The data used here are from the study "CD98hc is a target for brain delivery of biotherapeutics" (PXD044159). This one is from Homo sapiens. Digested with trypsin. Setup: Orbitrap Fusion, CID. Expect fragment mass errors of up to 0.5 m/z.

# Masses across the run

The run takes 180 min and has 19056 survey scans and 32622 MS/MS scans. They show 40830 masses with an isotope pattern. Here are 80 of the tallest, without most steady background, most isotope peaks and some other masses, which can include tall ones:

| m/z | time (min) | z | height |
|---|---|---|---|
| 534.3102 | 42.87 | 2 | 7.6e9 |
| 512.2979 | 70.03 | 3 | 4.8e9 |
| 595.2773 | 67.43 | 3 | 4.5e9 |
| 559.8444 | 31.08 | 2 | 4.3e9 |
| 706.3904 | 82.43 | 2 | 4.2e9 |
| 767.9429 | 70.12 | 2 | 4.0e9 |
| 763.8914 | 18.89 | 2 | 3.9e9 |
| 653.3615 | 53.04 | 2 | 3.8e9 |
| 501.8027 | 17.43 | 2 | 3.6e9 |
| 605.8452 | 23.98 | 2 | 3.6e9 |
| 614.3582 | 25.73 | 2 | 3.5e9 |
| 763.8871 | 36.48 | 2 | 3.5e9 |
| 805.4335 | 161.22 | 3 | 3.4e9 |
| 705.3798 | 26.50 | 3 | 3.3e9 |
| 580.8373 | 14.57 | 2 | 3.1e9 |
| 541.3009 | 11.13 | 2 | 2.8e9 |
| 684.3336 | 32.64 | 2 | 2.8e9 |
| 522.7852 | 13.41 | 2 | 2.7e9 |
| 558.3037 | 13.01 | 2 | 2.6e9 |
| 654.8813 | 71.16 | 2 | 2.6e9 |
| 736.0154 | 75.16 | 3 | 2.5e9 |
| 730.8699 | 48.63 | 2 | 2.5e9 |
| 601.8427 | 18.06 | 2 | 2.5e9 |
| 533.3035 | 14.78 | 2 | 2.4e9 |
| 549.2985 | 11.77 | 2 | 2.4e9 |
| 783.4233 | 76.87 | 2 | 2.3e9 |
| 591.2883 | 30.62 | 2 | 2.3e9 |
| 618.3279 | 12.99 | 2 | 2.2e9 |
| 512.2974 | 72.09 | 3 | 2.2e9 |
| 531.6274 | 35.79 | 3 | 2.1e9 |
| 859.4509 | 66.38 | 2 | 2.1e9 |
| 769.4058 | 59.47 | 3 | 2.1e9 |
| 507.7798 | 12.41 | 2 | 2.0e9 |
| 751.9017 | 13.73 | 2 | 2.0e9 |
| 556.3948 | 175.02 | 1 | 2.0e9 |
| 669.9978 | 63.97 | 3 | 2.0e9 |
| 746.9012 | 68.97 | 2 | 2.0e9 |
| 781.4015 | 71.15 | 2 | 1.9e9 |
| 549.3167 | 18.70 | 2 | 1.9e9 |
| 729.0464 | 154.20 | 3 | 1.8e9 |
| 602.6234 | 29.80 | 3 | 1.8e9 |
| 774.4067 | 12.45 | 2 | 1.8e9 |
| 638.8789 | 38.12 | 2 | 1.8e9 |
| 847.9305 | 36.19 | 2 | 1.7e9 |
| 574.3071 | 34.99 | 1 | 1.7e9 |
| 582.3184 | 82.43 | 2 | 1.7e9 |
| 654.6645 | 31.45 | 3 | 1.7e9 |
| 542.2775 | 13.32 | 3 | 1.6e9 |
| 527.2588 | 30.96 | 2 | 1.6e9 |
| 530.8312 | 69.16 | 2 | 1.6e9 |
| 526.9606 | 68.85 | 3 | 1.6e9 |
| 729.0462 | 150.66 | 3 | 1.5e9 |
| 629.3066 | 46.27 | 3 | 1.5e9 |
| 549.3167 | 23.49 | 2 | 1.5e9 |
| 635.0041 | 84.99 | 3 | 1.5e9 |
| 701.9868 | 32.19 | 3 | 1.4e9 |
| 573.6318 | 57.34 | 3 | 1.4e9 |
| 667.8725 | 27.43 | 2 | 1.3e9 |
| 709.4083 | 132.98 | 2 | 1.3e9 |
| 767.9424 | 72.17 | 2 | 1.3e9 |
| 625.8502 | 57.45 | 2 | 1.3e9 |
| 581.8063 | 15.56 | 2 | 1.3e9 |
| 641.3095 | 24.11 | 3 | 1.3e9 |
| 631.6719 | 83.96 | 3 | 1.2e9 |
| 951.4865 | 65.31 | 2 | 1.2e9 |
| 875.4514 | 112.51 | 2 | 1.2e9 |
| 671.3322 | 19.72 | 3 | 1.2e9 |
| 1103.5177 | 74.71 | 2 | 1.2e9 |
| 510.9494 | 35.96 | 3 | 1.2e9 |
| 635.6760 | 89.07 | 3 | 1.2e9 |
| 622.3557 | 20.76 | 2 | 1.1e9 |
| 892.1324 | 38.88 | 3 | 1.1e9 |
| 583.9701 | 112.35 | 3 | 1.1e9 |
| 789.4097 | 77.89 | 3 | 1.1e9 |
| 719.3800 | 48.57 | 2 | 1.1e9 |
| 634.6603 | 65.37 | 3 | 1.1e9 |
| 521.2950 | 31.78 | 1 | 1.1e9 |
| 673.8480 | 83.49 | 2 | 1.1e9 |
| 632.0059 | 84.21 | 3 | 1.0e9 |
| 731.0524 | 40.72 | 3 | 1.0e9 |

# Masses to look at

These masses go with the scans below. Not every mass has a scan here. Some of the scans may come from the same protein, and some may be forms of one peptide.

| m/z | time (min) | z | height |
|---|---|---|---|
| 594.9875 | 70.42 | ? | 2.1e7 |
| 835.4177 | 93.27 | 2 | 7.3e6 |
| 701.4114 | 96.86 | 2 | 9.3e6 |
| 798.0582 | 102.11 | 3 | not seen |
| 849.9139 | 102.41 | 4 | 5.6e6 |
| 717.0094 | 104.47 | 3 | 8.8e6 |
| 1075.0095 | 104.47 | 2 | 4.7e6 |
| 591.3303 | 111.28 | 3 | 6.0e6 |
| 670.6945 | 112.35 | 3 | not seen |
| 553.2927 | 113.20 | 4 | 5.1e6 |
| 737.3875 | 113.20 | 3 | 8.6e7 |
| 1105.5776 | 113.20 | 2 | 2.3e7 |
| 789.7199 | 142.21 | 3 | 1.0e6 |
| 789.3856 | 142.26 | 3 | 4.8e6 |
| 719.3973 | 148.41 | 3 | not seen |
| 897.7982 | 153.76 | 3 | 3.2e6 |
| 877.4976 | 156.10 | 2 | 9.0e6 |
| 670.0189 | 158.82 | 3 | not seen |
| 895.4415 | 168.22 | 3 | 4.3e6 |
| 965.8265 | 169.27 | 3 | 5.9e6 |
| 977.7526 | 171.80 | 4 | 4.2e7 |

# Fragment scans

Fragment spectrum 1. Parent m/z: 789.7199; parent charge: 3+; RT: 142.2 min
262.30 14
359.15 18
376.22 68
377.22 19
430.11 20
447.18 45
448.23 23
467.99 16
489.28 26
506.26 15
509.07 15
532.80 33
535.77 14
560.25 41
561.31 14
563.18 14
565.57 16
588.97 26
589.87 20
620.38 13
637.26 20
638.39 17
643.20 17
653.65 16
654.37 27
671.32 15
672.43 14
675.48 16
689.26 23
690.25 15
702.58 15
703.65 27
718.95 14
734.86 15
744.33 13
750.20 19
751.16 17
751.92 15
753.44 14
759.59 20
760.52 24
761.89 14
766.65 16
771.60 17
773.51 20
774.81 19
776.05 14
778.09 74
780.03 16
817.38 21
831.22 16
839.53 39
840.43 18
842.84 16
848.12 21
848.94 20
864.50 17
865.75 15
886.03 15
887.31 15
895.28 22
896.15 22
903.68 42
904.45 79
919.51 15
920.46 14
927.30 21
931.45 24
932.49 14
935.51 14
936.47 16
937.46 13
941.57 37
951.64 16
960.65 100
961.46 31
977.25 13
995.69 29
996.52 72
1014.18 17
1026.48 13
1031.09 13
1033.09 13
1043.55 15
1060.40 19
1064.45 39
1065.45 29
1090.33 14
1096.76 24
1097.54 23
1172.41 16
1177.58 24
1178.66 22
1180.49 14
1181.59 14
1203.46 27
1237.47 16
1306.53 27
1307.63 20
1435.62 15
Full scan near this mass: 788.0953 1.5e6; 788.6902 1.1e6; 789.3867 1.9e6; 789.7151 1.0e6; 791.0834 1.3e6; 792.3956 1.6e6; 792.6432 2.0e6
Annotation: [(359.15, "y3-NH3"), (376.22, "y3"), (430.11, "y4-NH3"), (447.18, "y4"), (506.26, "b2"), (532.80, "b7^2"), (560.25, "y5"), (561.31, "y5 13C"), (637.26, "b3"), (671.32, "y6-H2O"), (689.26, "y6"), (817.38, "y7"), (839.53, "b12^2"), (903.68, "b13^2"), (931.45, "y8"), (932.49, "y8 13C"), (935.51, "b6"), (960.65, "b14^2"), (1060.40, "y9"), (1064.45, "b7"), (1065.45, "b7 13C"), (1096.76, "b17^2"), (1177.58, "b8"), (1178.66, "b8 13C"), (1306.53, "b9"), (1307.63, "b9 13C"), (1435.62, "b10")]
Putative IDs:
1) [TMT6plex]-FEMLNAELEENQELANSR as its M+1 isotope (likely, 75%)
2) [TMT6plex]-FEMLN[Deamidated]AELEENQELANSR (long shot, 10%)
Deamidation and a 13C precursor both add about 1 Da.
Protein: E3 ubiquitin-protein ligase BRE1B (RNF40, O75150), if the peptide is right

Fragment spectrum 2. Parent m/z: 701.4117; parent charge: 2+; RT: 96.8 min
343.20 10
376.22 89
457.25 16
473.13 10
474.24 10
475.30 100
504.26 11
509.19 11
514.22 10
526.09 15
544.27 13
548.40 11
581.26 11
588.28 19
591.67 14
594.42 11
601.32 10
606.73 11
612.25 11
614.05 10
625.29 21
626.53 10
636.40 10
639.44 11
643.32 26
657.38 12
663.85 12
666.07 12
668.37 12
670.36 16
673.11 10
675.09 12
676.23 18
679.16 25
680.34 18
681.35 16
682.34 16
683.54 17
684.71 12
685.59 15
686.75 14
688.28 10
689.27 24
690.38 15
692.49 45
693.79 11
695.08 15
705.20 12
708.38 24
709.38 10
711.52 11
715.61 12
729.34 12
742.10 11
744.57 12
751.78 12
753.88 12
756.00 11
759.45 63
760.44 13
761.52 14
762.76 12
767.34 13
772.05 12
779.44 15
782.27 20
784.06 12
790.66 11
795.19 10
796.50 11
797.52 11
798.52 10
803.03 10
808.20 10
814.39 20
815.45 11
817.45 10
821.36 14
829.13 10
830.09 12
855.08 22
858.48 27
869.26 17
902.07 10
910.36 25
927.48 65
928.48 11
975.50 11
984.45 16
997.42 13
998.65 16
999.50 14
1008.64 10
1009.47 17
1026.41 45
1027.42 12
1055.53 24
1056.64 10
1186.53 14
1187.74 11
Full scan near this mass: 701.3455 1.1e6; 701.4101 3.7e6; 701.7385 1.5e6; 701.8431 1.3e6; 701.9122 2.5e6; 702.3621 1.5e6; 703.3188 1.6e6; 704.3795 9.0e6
Annotation: [(376.22, "y1"), (457.25, "y2-H2O"), (473.13, "b4"), (475.30, "y2"), (544.27, "b5"), (625.29, "b6-H2O"), (643.32, "b6"), (682.34, "b7-H2O"), (692.49, "prec-H2O^2"), (759.45, "y5"), (760.44, "y5 13C"), (814.39, "b8"), (815.45, "b8 13C"), (858.48, "y6"), (910.36, "b9-NH3"), (927.48, "b9"), (928.48, "b9 13C"), (1009.47, "b10-NH3"), (1026.41, "b10"), (1027.42, "b10 13C")]
Putative IDs:
1) TLEEAVGNIVK[TMT6plex] (near certain, 99%)
Protein: Coatomer subunit gamma-1 (COPG1, Q9Y678)

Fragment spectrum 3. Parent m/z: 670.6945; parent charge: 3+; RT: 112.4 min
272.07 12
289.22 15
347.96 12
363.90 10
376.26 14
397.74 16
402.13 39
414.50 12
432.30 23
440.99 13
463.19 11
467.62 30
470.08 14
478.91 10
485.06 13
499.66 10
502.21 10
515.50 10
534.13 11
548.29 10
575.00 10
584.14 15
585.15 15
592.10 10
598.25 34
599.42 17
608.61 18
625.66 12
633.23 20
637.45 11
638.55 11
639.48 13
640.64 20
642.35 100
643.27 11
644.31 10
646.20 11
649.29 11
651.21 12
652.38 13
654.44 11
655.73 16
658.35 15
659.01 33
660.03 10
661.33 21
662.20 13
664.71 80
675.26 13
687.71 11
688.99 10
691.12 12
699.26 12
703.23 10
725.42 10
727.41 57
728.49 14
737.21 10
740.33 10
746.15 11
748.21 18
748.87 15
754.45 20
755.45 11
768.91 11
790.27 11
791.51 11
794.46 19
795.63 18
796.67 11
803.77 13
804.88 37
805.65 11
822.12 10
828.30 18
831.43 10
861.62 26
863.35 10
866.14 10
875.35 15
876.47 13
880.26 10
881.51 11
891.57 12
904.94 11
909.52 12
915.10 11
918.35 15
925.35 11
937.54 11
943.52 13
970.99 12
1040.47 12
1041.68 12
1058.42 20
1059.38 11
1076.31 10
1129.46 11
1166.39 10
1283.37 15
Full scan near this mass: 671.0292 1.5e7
Annotation: [(272.07, "y2-NH3"), (402.13, "y3"), (467.62, "b8-H2O^2"), (598.25, "b4"), (599.42, "b4 13C"), (608.61, "y11^2"), (642.35, "b11^2"), (658.35, "y12^2"), (664.71, "prec-H2O^3"), (727.41, "y6"), (728.49, "y6 13C"), (794.46, "b6"), (804.88, "b14^2"), (828.30, "y7"), (861.62, "b15^2"), (881.51, "b7"), (918.35, "b16^2"), (1058.42, "y9"), (1059.38, "y9 13C"), (1129.46, "y10")]
Putative IDs:
1) [TMT6plex]-SAPLPVSADDTPEVLNR (near certain, 99%)
Protein: Phosphatidate cytidylyltransferase 2 (CDS2, O95674)

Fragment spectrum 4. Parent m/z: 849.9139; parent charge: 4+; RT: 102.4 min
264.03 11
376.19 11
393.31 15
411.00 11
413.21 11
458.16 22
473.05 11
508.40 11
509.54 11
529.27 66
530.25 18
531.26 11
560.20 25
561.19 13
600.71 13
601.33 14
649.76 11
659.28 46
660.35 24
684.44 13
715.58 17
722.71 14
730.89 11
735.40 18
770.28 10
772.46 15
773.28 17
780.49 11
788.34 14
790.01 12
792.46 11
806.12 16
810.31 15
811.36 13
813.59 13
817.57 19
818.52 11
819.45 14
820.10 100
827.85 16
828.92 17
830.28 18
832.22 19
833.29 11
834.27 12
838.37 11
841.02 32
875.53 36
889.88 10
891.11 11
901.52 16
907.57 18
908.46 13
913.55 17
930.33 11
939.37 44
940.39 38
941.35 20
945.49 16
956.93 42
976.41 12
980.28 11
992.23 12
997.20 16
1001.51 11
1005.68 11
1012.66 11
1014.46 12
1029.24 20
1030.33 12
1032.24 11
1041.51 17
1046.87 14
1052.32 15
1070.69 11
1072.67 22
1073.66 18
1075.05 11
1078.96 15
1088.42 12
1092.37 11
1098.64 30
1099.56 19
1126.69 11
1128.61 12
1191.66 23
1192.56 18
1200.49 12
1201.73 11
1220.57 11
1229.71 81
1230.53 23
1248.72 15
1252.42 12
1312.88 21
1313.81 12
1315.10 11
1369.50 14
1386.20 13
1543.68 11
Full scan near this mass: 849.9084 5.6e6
Annotation: [(413.21, "y3"), (458.16, "b2"), (529.27, "b3"), (530.25, "b3 13C"), (560.20, "y4"), (600.71, "y10^2"), (659.28, "y5"), (660.35, "y5 13C"), (772.46, "y6"), (810.31, "b6"), (820.10, "y21^3"), (939.37, "b7"), (1014.46, "y8"), (1072.67, "y18^2"), (1098.64, "b18^2"), (1191.66, "b20^2"), (1200.49, "y10"), (1248.72, "b21^2")]
Putative IDs:
1) [TMT6plex]-DLAPPSEPSESFQEHTVDGENQIVFTHR as its M+1 isotope (toss-up, 60%)
2) [TMT6plex]-DLAPPSEPSESFQ[Deamidated]EHTVDGENQIVFTHR (long shot, 25%)
Protein: Tenascin (TNC, P24821), if the peptide is right

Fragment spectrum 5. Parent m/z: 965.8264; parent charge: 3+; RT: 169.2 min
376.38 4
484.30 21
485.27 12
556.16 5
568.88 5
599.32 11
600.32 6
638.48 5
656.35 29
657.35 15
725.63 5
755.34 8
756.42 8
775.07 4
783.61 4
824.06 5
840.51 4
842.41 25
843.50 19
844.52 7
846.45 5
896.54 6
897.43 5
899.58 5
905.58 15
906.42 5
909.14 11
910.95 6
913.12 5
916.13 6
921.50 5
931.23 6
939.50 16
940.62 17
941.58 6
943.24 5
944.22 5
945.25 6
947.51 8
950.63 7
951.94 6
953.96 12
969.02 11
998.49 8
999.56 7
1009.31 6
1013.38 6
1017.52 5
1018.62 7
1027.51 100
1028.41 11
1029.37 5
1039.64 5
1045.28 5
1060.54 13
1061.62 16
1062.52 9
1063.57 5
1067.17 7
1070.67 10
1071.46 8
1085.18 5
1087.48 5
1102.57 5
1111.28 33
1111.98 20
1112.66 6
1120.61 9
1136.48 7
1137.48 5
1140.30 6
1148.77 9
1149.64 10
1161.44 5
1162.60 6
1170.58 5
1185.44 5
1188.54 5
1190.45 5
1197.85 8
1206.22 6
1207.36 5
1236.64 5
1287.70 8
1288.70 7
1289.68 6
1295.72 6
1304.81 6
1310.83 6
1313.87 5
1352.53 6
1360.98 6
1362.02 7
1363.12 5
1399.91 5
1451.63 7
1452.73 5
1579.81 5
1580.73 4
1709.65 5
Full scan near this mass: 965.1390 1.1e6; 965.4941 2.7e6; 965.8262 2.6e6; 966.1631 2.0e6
Annotation: [(484.30, "y4"), (599.32, "y5"), (656.35, "y6"), (657.35, "y6 13C"), (755.34, "y7"), (842.41, "y8"), (846.45, "b6"), (905.58, "b14^2"), (909.14, "y17-H2O^2"), (947.51, "b7"), (998.49, "y10"), (1060.54, "b8 or y20^2"), (1061.62, "b18-H2O^2"), (1070.67, "b18^2"), (1111.28, "b19-H2O^2"), (1148.77, "b20^2"), (1170.58, "b9-H2O"), (1188.54, "b9"), (1287.70, "b10"), (1288.70, "b10 13C"), (1579.81, "b12"), (1580.73, "b12 13C")]
Putative IDs:
1) [TMT6plex]-LEGDMATIQVYEETSGVSVGDPVLR as its M+1 isotope (very likely, 90%)
Protein: V-type proton ATPase catalytic subunit A (ATP6V1A, P38606)

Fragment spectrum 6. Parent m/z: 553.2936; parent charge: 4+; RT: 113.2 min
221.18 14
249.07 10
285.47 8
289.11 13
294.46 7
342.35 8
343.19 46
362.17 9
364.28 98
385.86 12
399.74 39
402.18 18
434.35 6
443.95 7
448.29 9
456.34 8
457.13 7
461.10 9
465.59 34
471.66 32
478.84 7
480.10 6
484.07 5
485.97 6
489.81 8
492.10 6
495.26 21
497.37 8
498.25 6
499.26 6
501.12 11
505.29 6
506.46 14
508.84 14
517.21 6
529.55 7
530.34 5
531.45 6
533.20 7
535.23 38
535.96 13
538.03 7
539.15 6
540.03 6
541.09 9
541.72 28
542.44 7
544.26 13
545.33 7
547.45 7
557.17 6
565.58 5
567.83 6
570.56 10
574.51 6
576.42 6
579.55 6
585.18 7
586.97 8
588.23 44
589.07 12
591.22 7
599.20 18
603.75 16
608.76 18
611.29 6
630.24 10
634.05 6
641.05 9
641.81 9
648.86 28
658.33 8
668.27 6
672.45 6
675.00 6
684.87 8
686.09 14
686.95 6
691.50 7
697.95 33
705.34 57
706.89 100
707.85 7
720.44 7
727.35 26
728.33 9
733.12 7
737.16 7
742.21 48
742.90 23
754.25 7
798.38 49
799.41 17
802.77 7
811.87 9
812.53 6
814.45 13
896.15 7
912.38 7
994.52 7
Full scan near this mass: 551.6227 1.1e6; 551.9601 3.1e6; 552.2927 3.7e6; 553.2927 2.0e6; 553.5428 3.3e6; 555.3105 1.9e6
Against scan 3, the neutral mass is about 200.08 Da heavier. Shared peaks include that scan's y3, y6, y11^2 and y12^2. Shifted by that mass, divided by the ion's charge: that scan's b4 to 798.38 (b6 here), b6 to 994.52 (b8 here), b11^2 to 742.21 (b13^2 here).
Annotation: [(289.11, "y2"), (364.28, "y6^2"), (402.18, "y3"), (501.12, "y4"), (517.21, "b3"), (588.23, "b4"), (589.07, "b4 13C"), (608.76, "y11^2"), (630.24, "y5"), (658.33, "y12^2"), (706.89, "y13^2"), (727.35, "y6"), (728.33, "y6 13C"), (742.21, "b13^2"), (798.38, "b6"), (799.41, "b6 13C"), (811.87, "y15^2"), (994.52, "b8")]
Putative IDs:
1) [TMT6plex]-AESAPLPVSADDTPEVLNR (near certain, 99%)
Protein: Phosphatidate cytidylyltransferase 2 (CDS2, O95674)

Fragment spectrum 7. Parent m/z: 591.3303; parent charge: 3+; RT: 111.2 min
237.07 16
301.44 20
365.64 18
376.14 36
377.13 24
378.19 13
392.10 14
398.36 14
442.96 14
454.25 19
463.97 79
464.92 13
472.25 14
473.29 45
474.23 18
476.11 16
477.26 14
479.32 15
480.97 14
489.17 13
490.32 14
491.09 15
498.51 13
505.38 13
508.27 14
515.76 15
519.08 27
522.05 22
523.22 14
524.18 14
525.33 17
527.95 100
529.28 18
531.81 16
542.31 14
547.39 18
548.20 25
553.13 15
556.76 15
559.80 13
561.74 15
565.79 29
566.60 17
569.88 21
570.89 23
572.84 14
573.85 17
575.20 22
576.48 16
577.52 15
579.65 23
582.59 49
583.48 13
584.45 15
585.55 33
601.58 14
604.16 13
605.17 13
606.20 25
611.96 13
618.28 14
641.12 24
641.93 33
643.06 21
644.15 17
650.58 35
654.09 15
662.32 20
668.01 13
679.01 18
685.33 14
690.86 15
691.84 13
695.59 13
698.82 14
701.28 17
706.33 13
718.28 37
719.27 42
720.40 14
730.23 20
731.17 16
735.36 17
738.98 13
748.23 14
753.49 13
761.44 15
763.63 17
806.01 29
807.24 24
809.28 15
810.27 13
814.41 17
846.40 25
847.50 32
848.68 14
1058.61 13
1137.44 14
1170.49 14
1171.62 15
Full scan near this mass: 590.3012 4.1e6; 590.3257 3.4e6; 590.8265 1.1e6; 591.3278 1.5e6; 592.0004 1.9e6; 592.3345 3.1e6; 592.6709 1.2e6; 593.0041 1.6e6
Annotation: [(376.14, "y1"), (392.10, "b3"), (463.97, "y6^2"), (472.25, "b8^2"), (473.29, "y2"), (474.23, "y2 13C"), (491.09, "b4"), (527.95, "y7^2"), (585.55, "prec-H2O^3"), (605.17, "b5"), (650.58, "b11^2"), (690.86, "y10^2"), (698.82, "b12^2"), (718.28, "b6"), (730.23, "y4"), (846.40, "b7"), (1170.49, "b10")]
Putative IDs:
1) DLYVNIQPVQEPK[TMT6plex] (near certain, 99%)
Protein: RNA 3'-terminal phosphate cyclase (RTCA, O00442)

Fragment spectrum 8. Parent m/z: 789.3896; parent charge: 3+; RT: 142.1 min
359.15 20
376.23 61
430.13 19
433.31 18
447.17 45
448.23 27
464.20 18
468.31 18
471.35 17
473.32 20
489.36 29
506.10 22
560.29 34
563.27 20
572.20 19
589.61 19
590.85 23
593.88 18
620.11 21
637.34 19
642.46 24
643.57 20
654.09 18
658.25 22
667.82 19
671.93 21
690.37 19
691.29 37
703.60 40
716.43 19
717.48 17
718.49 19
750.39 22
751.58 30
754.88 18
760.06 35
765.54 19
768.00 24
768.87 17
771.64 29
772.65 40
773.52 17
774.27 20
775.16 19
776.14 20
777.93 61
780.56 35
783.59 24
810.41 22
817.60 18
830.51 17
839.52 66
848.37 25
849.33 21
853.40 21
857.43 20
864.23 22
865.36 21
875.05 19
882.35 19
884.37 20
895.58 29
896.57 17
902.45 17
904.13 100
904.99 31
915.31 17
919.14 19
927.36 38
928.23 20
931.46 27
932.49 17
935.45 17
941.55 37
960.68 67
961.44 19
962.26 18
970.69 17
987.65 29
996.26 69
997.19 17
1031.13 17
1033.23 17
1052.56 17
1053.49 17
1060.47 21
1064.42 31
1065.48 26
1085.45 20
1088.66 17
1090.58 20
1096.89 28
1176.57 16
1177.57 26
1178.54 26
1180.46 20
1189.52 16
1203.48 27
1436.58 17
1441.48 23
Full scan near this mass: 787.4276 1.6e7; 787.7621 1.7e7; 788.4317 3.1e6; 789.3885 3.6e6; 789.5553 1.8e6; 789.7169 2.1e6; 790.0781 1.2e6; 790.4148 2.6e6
Annotation: [(359.15, "y3-NH3"), (376.23, "y3"), (447.17, "y4"), (560.29, "y5"), (637.34, "b3"), (654.09, "b9^2"), (716.43, "y12^2"), (718.49, "b10^2"), (750.39, "b4"), (751.58, "y13^2"), (783.59, "prec-H2O^3"), (839.52, "b12^2"), (904.13, "b13^2"), (931.46, "y8"), (932.49, "y8 13C"), (935.45, "b6"), (960.68, "b14^2"), (996.26, "b15^2"), (1060.47, "y9"), (1064.42, "b7"), (1065.48, "b7 13C"), (1177.57, "b8"), (1189.52, "y10")]
Putative IDs:
1) [TMT6plex]-FEMLNAELEENQELANSR (near certain, 99%)
Protein: E3 ubiquitin-protein ligase BRE1B (RNF40, O75150)

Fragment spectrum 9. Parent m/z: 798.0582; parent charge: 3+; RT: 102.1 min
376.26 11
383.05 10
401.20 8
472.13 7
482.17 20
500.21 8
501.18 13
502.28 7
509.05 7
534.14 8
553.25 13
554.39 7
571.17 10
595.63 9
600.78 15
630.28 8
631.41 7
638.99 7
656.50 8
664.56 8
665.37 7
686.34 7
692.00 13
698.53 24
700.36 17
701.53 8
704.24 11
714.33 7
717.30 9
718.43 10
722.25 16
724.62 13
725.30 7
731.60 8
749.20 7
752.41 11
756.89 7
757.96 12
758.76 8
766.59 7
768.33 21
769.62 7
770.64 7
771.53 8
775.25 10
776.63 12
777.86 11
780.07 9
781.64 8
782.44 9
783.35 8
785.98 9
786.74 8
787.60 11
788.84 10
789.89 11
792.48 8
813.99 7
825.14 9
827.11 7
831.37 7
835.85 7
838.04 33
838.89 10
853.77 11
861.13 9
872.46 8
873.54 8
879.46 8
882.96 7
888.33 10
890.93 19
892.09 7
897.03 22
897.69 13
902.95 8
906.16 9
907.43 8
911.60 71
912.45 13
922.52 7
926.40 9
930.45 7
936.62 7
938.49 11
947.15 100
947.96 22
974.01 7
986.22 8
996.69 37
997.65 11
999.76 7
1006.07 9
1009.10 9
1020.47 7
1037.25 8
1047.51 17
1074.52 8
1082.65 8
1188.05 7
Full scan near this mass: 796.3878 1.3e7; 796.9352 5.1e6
Annotation: [(376.26, "y1"), (401.20, "b4"), (482.17, "b5-H2O"), (500.21, "b5"), (553.25, "b6-H2O or y12-H2O^3"), (571.17, "b6"), (700.36, "y10^2 or b7-H2O"), (718.43, "b7"), (757.96, "y11^2"), (838.04, "y12^2"), (911.60, "y13^2"), (947.15, "y14^2"), (996.69, "y15^2"), (1009.10, "b18^2"), (1082.65, "y17^2")]
Putative IDs:
1) DLATVAFC[Carbamidomethyl]DAQSTQEIHEK[TMT6plex] (near certain, 99%)
Protein: C-terminal-binding protein 2 (CTBP2, P56545)

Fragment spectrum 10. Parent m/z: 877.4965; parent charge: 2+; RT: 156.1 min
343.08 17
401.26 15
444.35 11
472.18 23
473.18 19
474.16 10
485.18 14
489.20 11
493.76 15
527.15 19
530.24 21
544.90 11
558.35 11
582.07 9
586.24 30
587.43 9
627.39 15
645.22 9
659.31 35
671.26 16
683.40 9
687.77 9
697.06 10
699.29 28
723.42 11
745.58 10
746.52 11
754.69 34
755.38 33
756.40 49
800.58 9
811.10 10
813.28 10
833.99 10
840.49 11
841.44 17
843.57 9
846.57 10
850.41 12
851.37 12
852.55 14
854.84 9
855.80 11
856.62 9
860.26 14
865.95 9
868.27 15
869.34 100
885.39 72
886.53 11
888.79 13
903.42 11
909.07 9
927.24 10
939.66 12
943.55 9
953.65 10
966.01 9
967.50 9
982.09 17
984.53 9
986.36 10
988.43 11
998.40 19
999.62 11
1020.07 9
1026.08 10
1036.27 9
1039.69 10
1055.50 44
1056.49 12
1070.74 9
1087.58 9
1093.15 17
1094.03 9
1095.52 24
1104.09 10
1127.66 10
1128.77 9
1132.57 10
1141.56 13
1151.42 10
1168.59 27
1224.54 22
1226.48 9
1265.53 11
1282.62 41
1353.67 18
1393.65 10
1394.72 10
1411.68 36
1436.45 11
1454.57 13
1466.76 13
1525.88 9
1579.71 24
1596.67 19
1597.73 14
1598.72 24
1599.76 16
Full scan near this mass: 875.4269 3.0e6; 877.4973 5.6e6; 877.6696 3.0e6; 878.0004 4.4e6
Annotation: [(343.08, "b1"), (401.26, "y3"), (472.18, "b2"), (530.24, "y4"), (558.35, "a3"), (586.24, "b3"), (587.43, "b3 13C"), (659.31, "y5"), (671.26, "a4"), (699.29, "b4"), (756.40, "b5"), (851.37, "b6-H2O"), (869.34, "b6"), (885.39, "y7"), (886.53, "y7 13C"), (998.40, "y8"), (1055.50, "y9"), (1056.49, "y9 13C"), (1095.52, "b8"), (1168.59, "y10"), (1224.54, "b9"), (1282.62, "y11"), (1353.67, "b10"), (1393.65, "y12-H2O"), (1394.72, "y12-H2O 13C"), (1411.68, "y12"), (1466.76, "b11"), (1579.71, "b12")]
Putative IDs:
1) [TMT6plex]-LENLGIPEEELLR (near certain, 99%)
Protein: Protein Dr1 (DR1, Q01658)

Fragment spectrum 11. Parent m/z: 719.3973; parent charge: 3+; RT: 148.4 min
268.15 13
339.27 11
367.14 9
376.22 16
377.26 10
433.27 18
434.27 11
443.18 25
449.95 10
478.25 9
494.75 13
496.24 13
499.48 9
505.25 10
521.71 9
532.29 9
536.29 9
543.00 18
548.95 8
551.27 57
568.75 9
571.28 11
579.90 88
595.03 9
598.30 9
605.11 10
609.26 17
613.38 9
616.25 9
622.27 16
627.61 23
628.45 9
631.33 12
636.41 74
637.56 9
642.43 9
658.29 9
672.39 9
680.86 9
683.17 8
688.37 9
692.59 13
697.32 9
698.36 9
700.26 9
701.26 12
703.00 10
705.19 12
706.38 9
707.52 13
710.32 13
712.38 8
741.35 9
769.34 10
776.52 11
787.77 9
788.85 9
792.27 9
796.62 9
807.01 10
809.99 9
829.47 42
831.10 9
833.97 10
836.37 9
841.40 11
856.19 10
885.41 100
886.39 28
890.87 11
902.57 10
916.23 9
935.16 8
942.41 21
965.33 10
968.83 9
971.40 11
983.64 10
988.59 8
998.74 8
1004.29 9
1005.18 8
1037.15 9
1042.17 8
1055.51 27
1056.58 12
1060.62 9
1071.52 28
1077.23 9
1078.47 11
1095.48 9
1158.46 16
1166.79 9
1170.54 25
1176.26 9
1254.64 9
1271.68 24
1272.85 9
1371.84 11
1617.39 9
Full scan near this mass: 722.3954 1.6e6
Against scan 10, this peptide measures about 402.19 Da heavier. The peaks in common include scan 10's y7 and y9. Shifted by that mass: scan 10's b3 to 988.59 (b7 here), b5 to 1158.46 (b9 here), b6 to 1271.68 (b10 here).
Annotation: [(494.75, "b7^2"), (551.27, "b8^2"), (579.90, "b9^2"), (631.33, "b4"), (636.41, "b10^2"), (642.43, "y11^2"), (841.40, "y14^2"), (885.41, "y7"), (886.39, "y7 13C"), (935.16, "b15^2"), (971.40, "b7-NH3"), (988.59, "b7"), (1055.51, "y9"), (1056.58, "y9 13C"), (1158.46, "b9"), (1271.68, "b10"), (1272.85, "b10 13C")]
Putative IDs:
1) [TMT6plex]-ASSRLEN[Deamidated]LGIPEEELLR (likely, 80%)
2) [TMT6plex]-ASSR[Deamidated]LENLGIPEEELLR (long shot, 10%)
The fragments leave the site open.
Protein: Protein Dr1 (DR1, Q01658)

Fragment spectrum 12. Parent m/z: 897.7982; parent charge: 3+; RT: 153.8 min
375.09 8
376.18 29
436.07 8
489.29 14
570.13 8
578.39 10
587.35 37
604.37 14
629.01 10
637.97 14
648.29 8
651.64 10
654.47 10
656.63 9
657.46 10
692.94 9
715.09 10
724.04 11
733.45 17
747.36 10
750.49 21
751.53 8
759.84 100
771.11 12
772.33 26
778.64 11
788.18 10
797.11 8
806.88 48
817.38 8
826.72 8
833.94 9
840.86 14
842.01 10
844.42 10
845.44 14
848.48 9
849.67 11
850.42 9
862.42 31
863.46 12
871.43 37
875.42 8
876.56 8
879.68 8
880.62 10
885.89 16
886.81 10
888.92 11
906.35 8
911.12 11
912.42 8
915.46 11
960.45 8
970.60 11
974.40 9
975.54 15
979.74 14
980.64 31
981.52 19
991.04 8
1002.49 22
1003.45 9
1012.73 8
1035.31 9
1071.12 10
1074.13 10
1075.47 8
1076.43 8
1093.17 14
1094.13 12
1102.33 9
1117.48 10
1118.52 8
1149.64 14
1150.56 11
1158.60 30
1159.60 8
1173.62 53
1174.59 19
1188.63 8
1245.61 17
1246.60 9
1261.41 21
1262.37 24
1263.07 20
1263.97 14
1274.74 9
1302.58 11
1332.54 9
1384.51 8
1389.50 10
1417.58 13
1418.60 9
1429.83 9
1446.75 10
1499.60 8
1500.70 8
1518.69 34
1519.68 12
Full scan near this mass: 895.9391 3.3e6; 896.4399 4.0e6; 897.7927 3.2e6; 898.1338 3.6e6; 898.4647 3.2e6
Annotation: [(376.18, "y1"), (489.29, "y2"), (587.35, "y8^2 or y3-NH3"), (604.37, "y3"), (637.97, "y9^2"), (724.04, "y11^2"), (733.45, "y4"), (759.84, "b12^2"), (772.33, "b5"), (844.42, "y5-H2O"), (845.44, "y13^2 or y5-NH3"), (862.42, "y5"), (863.46, "y5 13C"), (871.43, "b6"), (911.12, "y14^2"), (915.46, "b15^2"), (960.45, "y15^2"), (975.54, "y6"), (1002.49, "b7"), (1003.45, "b7 13C"), (1074.13, "y17^2"), (1076.43, "y7"), (1117.48, "b8"), (1118.52, "b8 13C"), (1158.60, "b19^2"), (1173.62, "y8"), (1174.59, "y8 13C"), (1245.61, "b9"), (1246.60, "b9 13C"), (1274.74, "y9"), (1302.58, "b10"), (1417.58, "b11"), (1418.60, "b11 13C"), (1446.75, "y11"), (1500.70, "b12-H2O"), (1518.69, "b12"), (1519.68, "b12 13C")]
Putative IDs:
1) [TMT6plex]-DSLNIVMDQGDTPTLEEDLK[TMT6plex] (near certain, 99%)
Protein: Triacylglycerol hydrolase DDHD2 (DDHD2, O94830)

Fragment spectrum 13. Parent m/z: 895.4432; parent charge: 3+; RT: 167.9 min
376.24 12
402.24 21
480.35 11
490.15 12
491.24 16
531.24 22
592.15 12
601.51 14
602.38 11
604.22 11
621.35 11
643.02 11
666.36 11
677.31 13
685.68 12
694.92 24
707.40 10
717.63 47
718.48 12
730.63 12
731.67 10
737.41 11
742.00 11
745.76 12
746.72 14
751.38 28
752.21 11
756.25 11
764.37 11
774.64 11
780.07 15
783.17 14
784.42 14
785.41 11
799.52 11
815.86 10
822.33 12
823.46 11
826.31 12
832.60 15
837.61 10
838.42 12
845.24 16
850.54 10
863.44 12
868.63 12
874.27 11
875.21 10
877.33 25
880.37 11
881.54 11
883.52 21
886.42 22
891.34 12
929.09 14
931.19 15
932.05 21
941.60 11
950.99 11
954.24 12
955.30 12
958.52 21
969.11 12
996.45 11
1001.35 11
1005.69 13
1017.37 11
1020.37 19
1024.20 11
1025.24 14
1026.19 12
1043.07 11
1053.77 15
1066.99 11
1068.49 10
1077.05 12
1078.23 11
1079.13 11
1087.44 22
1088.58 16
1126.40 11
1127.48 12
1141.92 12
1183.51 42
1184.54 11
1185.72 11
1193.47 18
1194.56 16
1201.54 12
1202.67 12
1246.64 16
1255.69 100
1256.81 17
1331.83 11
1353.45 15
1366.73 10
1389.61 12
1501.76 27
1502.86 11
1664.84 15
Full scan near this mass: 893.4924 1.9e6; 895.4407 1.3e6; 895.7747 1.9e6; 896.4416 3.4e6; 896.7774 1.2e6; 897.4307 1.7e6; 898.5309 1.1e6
Annotation: [(402.24, "y3"), (531.24, "y4"), (677.31, "y11^2"), (694.92, "b10^2"), (717.63, "b4"), (718.48, "b4 13C"), (742.00, "y12^2"), (751.38, "b11^2"), (799.52, "y13^2"), (891.34, "y7"), (958.52, "b6"), (1020.37, "y8"), (1141.92, "b17^2"), (1183.51, "y9"), (1184.54, "y9 13C"), (1255.69, "b19^2"), (1501.76, "b11"), (1502.86, "b11 13C"), (1664.84, "b12")]
Putative IDs:
1) [TMT6plex]-IFNIQLEDEGIYEC[Carbamidomethyl]EAENIR (near certain, 99%)
Protein: Contactin-1 (CNTN1, Q12860)

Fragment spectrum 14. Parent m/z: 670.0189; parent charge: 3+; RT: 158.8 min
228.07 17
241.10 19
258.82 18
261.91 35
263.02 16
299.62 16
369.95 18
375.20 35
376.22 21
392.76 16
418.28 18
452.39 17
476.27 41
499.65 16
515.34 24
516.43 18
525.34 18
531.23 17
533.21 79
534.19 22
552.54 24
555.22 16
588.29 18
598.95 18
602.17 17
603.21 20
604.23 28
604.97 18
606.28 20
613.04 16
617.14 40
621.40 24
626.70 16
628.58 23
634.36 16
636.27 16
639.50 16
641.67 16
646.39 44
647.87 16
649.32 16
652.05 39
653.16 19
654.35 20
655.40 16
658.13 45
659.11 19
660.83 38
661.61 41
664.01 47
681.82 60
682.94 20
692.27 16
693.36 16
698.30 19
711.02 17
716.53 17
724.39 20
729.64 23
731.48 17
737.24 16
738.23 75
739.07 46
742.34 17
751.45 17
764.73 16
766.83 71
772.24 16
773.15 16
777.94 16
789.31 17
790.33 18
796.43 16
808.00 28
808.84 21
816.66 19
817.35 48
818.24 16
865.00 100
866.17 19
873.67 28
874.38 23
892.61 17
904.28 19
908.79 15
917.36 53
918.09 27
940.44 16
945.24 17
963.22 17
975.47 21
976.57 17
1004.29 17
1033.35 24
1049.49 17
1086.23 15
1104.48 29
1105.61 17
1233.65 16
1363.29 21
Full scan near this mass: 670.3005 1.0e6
Annotation: [(261.91, "y2"), (375.20, "y3"), (476.27, "y4"), (533.21, "y5"), (534.19, "y5 13C"), (617.14, "b9^2"), (646.39, "y6"), (664.01, "prec-H2O^3"), (681.82, "b10^2"), (738.23, "b11^2"), (766.83, "b12^2"), (817.35, "b13^2"), (865.00, "b14-H2O^2"), (917.36, "b15^2"), (975.47, "b7"), (1104.48, "y10 or b8"), (1233.65, "b9")]
Putative IDs:
1) [TMT6plex]-IFLGEDAEEEIGTLSR (near certain, 99%)
Protein: Retinoblastoma-like protein 2 (RBL2, Q08999)

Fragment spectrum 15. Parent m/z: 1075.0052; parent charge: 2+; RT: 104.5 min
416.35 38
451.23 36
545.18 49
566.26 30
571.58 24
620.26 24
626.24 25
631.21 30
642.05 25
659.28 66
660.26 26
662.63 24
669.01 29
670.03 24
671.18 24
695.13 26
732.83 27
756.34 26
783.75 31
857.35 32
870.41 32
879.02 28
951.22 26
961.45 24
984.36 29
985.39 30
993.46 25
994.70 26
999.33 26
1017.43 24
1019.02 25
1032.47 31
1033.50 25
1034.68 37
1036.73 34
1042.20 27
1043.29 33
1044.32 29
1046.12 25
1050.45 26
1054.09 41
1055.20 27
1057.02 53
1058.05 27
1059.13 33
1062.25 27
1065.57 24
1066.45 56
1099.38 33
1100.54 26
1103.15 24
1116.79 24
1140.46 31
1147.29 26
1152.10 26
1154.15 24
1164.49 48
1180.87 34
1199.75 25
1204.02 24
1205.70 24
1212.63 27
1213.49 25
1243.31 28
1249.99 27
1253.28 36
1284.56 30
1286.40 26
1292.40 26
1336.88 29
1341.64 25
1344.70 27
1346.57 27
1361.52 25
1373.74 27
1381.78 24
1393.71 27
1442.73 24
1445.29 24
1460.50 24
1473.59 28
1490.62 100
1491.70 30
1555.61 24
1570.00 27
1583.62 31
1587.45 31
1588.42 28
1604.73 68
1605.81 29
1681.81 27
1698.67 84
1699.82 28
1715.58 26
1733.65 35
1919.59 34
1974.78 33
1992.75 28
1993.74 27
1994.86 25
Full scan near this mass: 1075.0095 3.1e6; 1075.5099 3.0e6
Annotation: [(416.35, "b1"), (451.23, "y3"), (545.18, "b2"), (566.26, "y4"), (631.21, "a3"), (659.28, "b3"), (660.26, "b3 13C"), (695.13, "y5"), (756.34, "b4"), (857.35, "b5"), (985.39, "b6"), (1050.45, "y9"), (1099.38, "b7"), (1100.54, "b7 13C"), (1164.49, "y10"), (1284.56, "b9"), (1292.40, "y11"), (1341.64, "b10"), (1393.71, "y12"), (1473.59, "y13-NH3"), (1490.62, "y13"), (1491.70, "y13 13C"), (1583.62, "b12"), (1604.73, "y14"), (1605.81, "y14 13C"), (1698.67, "b13"), (1699.82, "b13 13C"), (1733.65, "y15"), (1974.78, "b15")]
Putative IDs:
1) [TMT6plex]-WENPTQNNAGLEDFER (near certain, 99%)
Protein: cAMP-dependent protein kinase catalytic subunit beta (PRKACB, P22694)

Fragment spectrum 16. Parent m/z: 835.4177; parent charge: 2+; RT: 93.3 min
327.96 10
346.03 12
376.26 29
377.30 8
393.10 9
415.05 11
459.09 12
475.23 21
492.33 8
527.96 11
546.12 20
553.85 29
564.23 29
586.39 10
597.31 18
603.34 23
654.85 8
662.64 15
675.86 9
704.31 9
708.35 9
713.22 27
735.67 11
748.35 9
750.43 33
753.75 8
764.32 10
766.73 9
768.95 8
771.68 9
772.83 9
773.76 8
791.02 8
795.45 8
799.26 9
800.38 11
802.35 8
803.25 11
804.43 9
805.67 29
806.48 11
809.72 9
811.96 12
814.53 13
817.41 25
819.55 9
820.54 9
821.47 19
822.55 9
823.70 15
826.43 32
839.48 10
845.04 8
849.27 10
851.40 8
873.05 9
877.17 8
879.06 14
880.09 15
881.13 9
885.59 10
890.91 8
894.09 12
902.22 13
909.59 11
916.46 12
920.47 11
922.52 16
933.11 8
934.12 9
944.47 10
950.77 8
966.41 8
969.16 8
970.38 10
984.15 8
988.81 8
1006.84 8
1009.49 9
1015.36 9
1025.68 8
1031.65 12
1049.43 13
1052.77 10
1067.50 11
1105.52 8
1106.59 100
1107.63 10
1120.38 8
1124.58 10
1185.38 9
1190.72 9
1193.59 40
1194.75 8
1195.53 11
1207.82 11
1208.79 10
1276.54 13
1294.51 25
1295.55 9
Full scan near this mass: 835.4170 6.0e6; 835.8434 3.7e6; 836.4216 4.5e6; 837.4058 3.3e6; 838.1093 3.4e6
Annotation: [(346.03, "b3"), (376.26, "y1"), (377.30, "y1 13C"), (459.09, "b4-H2O"), (475.23, "y2"), (546.12, "b5-H2O"), (564.23, "b5"), (597.31, "y9^2"), (603.34, "y3"), (750.43, "y4"), (821.47, "y5"), (822.55, "y5 13C"), (826.43, "prec-H2O^2"), (849.27, "b8"), (922.52, "y6"), (1009.49, "y7"), (1049.43, "b10-H2O"), (1106.59, "y8"), (1107.63, "y8 13C"), (1193.59, "y9"), (1194.75, "y9 13C"), (1195.53, "b11"), (1276.54, "b12-H2O"), (1294.51, "b12"), (1295.55, "b12 13C")]
Putative IDs:
1) DETMSPSTAFQVK[TMT6plex] (near certain, 99%)
Protein: Contactin-1 (CNTN1, Q12860)

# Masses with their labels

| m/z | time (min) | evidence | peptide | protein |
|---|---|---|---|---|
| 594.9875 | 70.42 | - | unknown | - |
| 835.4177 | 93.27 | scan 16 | DETMSPSTAFQVK[TMT6plex] | CNTN1 |
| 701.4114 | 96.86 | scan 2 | TLEEAVGNIVK[TMT6plex] | COPG1 |
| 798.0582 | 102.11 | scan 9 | DLATVAFC[Carbamidomethyl]DAQSTQEIHEK[TMT6plex] | CTBP2 |
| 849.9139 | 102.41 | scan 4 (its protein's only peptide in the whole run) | [TMT6plex]-DLAPPSEPSESFQEHTVDGENQIVFTHR as its M+1 isotope (uncertain) | TNC, if the peptide is right (rests on one peptide) |
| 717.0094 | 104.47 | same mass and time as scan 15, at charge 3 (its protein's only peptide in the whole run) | [TMT6plex]-WENPTQNNAGLEDFER | PRKACB (rests on one peptide) |
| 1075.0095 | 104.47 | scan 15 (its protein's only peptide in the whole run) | [TMT6plex]-WENPTQNNAGLEDFER | PRKACB (rests on one peptide) |
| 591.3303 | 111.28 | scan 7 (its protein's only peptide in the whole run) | DLYVNIQPVQEPK[TMT6plex] | RTCA (rests on one peptide) |
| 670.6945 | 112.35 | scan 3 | [TMT6plex]-SAPLPVSADDTPEVLNR | CDS2 |
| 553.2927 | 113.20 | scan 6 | [TMT6plex]-AESAPLPVSADDTPEVLNR | CDS2 |
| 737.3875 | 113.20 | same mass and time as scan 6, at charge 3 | [TMT6plex]-AESAPLPVSADDTPEVLNR | CDS2 |
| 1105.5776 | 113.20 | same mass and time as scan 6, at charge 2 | [TMT6plex]-AESAPLPVSADDTPEVLNR | CDS2 |
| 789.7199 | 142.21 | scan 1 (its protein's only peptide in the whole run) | [TMT6plex]-FEMLNAELEENQELANSR as its M+1 isotope (uncertain) | RNF40, if the peptide is right (rests on one peptide) |
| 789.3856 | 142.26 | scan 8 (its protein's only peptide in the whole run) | [TMT6plex]-FEMLNAELEENQELANSR | RNF40 (rests on one peptide) |
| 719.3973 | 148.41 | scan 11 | [TMT6plex]-ASSRLEN[Deamidated]LGIPEEELLR (site uncertain) | DR1 |
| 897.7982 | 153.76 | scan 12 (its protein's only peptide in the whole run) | [TMT6plex]-DSLNIVMDQGDTPTLEEDLK[TMT6plex] | DDHD2 (rests on one peptide) |
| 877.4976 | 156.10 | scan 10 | [TMT6plex]-LENLGIPEEELLR | DR1 |
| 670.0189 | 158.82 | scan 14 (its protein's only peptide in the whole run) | [TMT6plex]-IFLGEDAEEEIGTLSR | RBL2 (rests on one peptide) |
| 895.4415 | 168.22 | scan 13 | [TMT6plex]-IFNIQLEDEGIYEC[Carbamidomethyl]EAENIR | CNTN1 |
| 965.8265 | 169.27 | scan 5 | [TMT6plex]-LEGDMATIQVYEETSGVSVGDPVLR as its M+1 isotope | ATP6V1A |
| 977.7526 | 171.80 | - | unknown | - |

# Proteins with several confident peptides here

- Scans 3 and 6: 2 peptides of Phosphatidate cytidylyltransferase 2 (CDS2, O95674). These scans cover residues 39-57 of its 445 residues.
- Scans 10 and 11: 2 peptides of Protein Dr1 (DR1, Q01658). These scans cover residues 104-120 of its 176 residues.
- Scans 13 and 16: 2 peptides of Contactin-1 (CNTN1, Q12860). These scans cover residues 297-316 and 771-783 of its 1018 residues.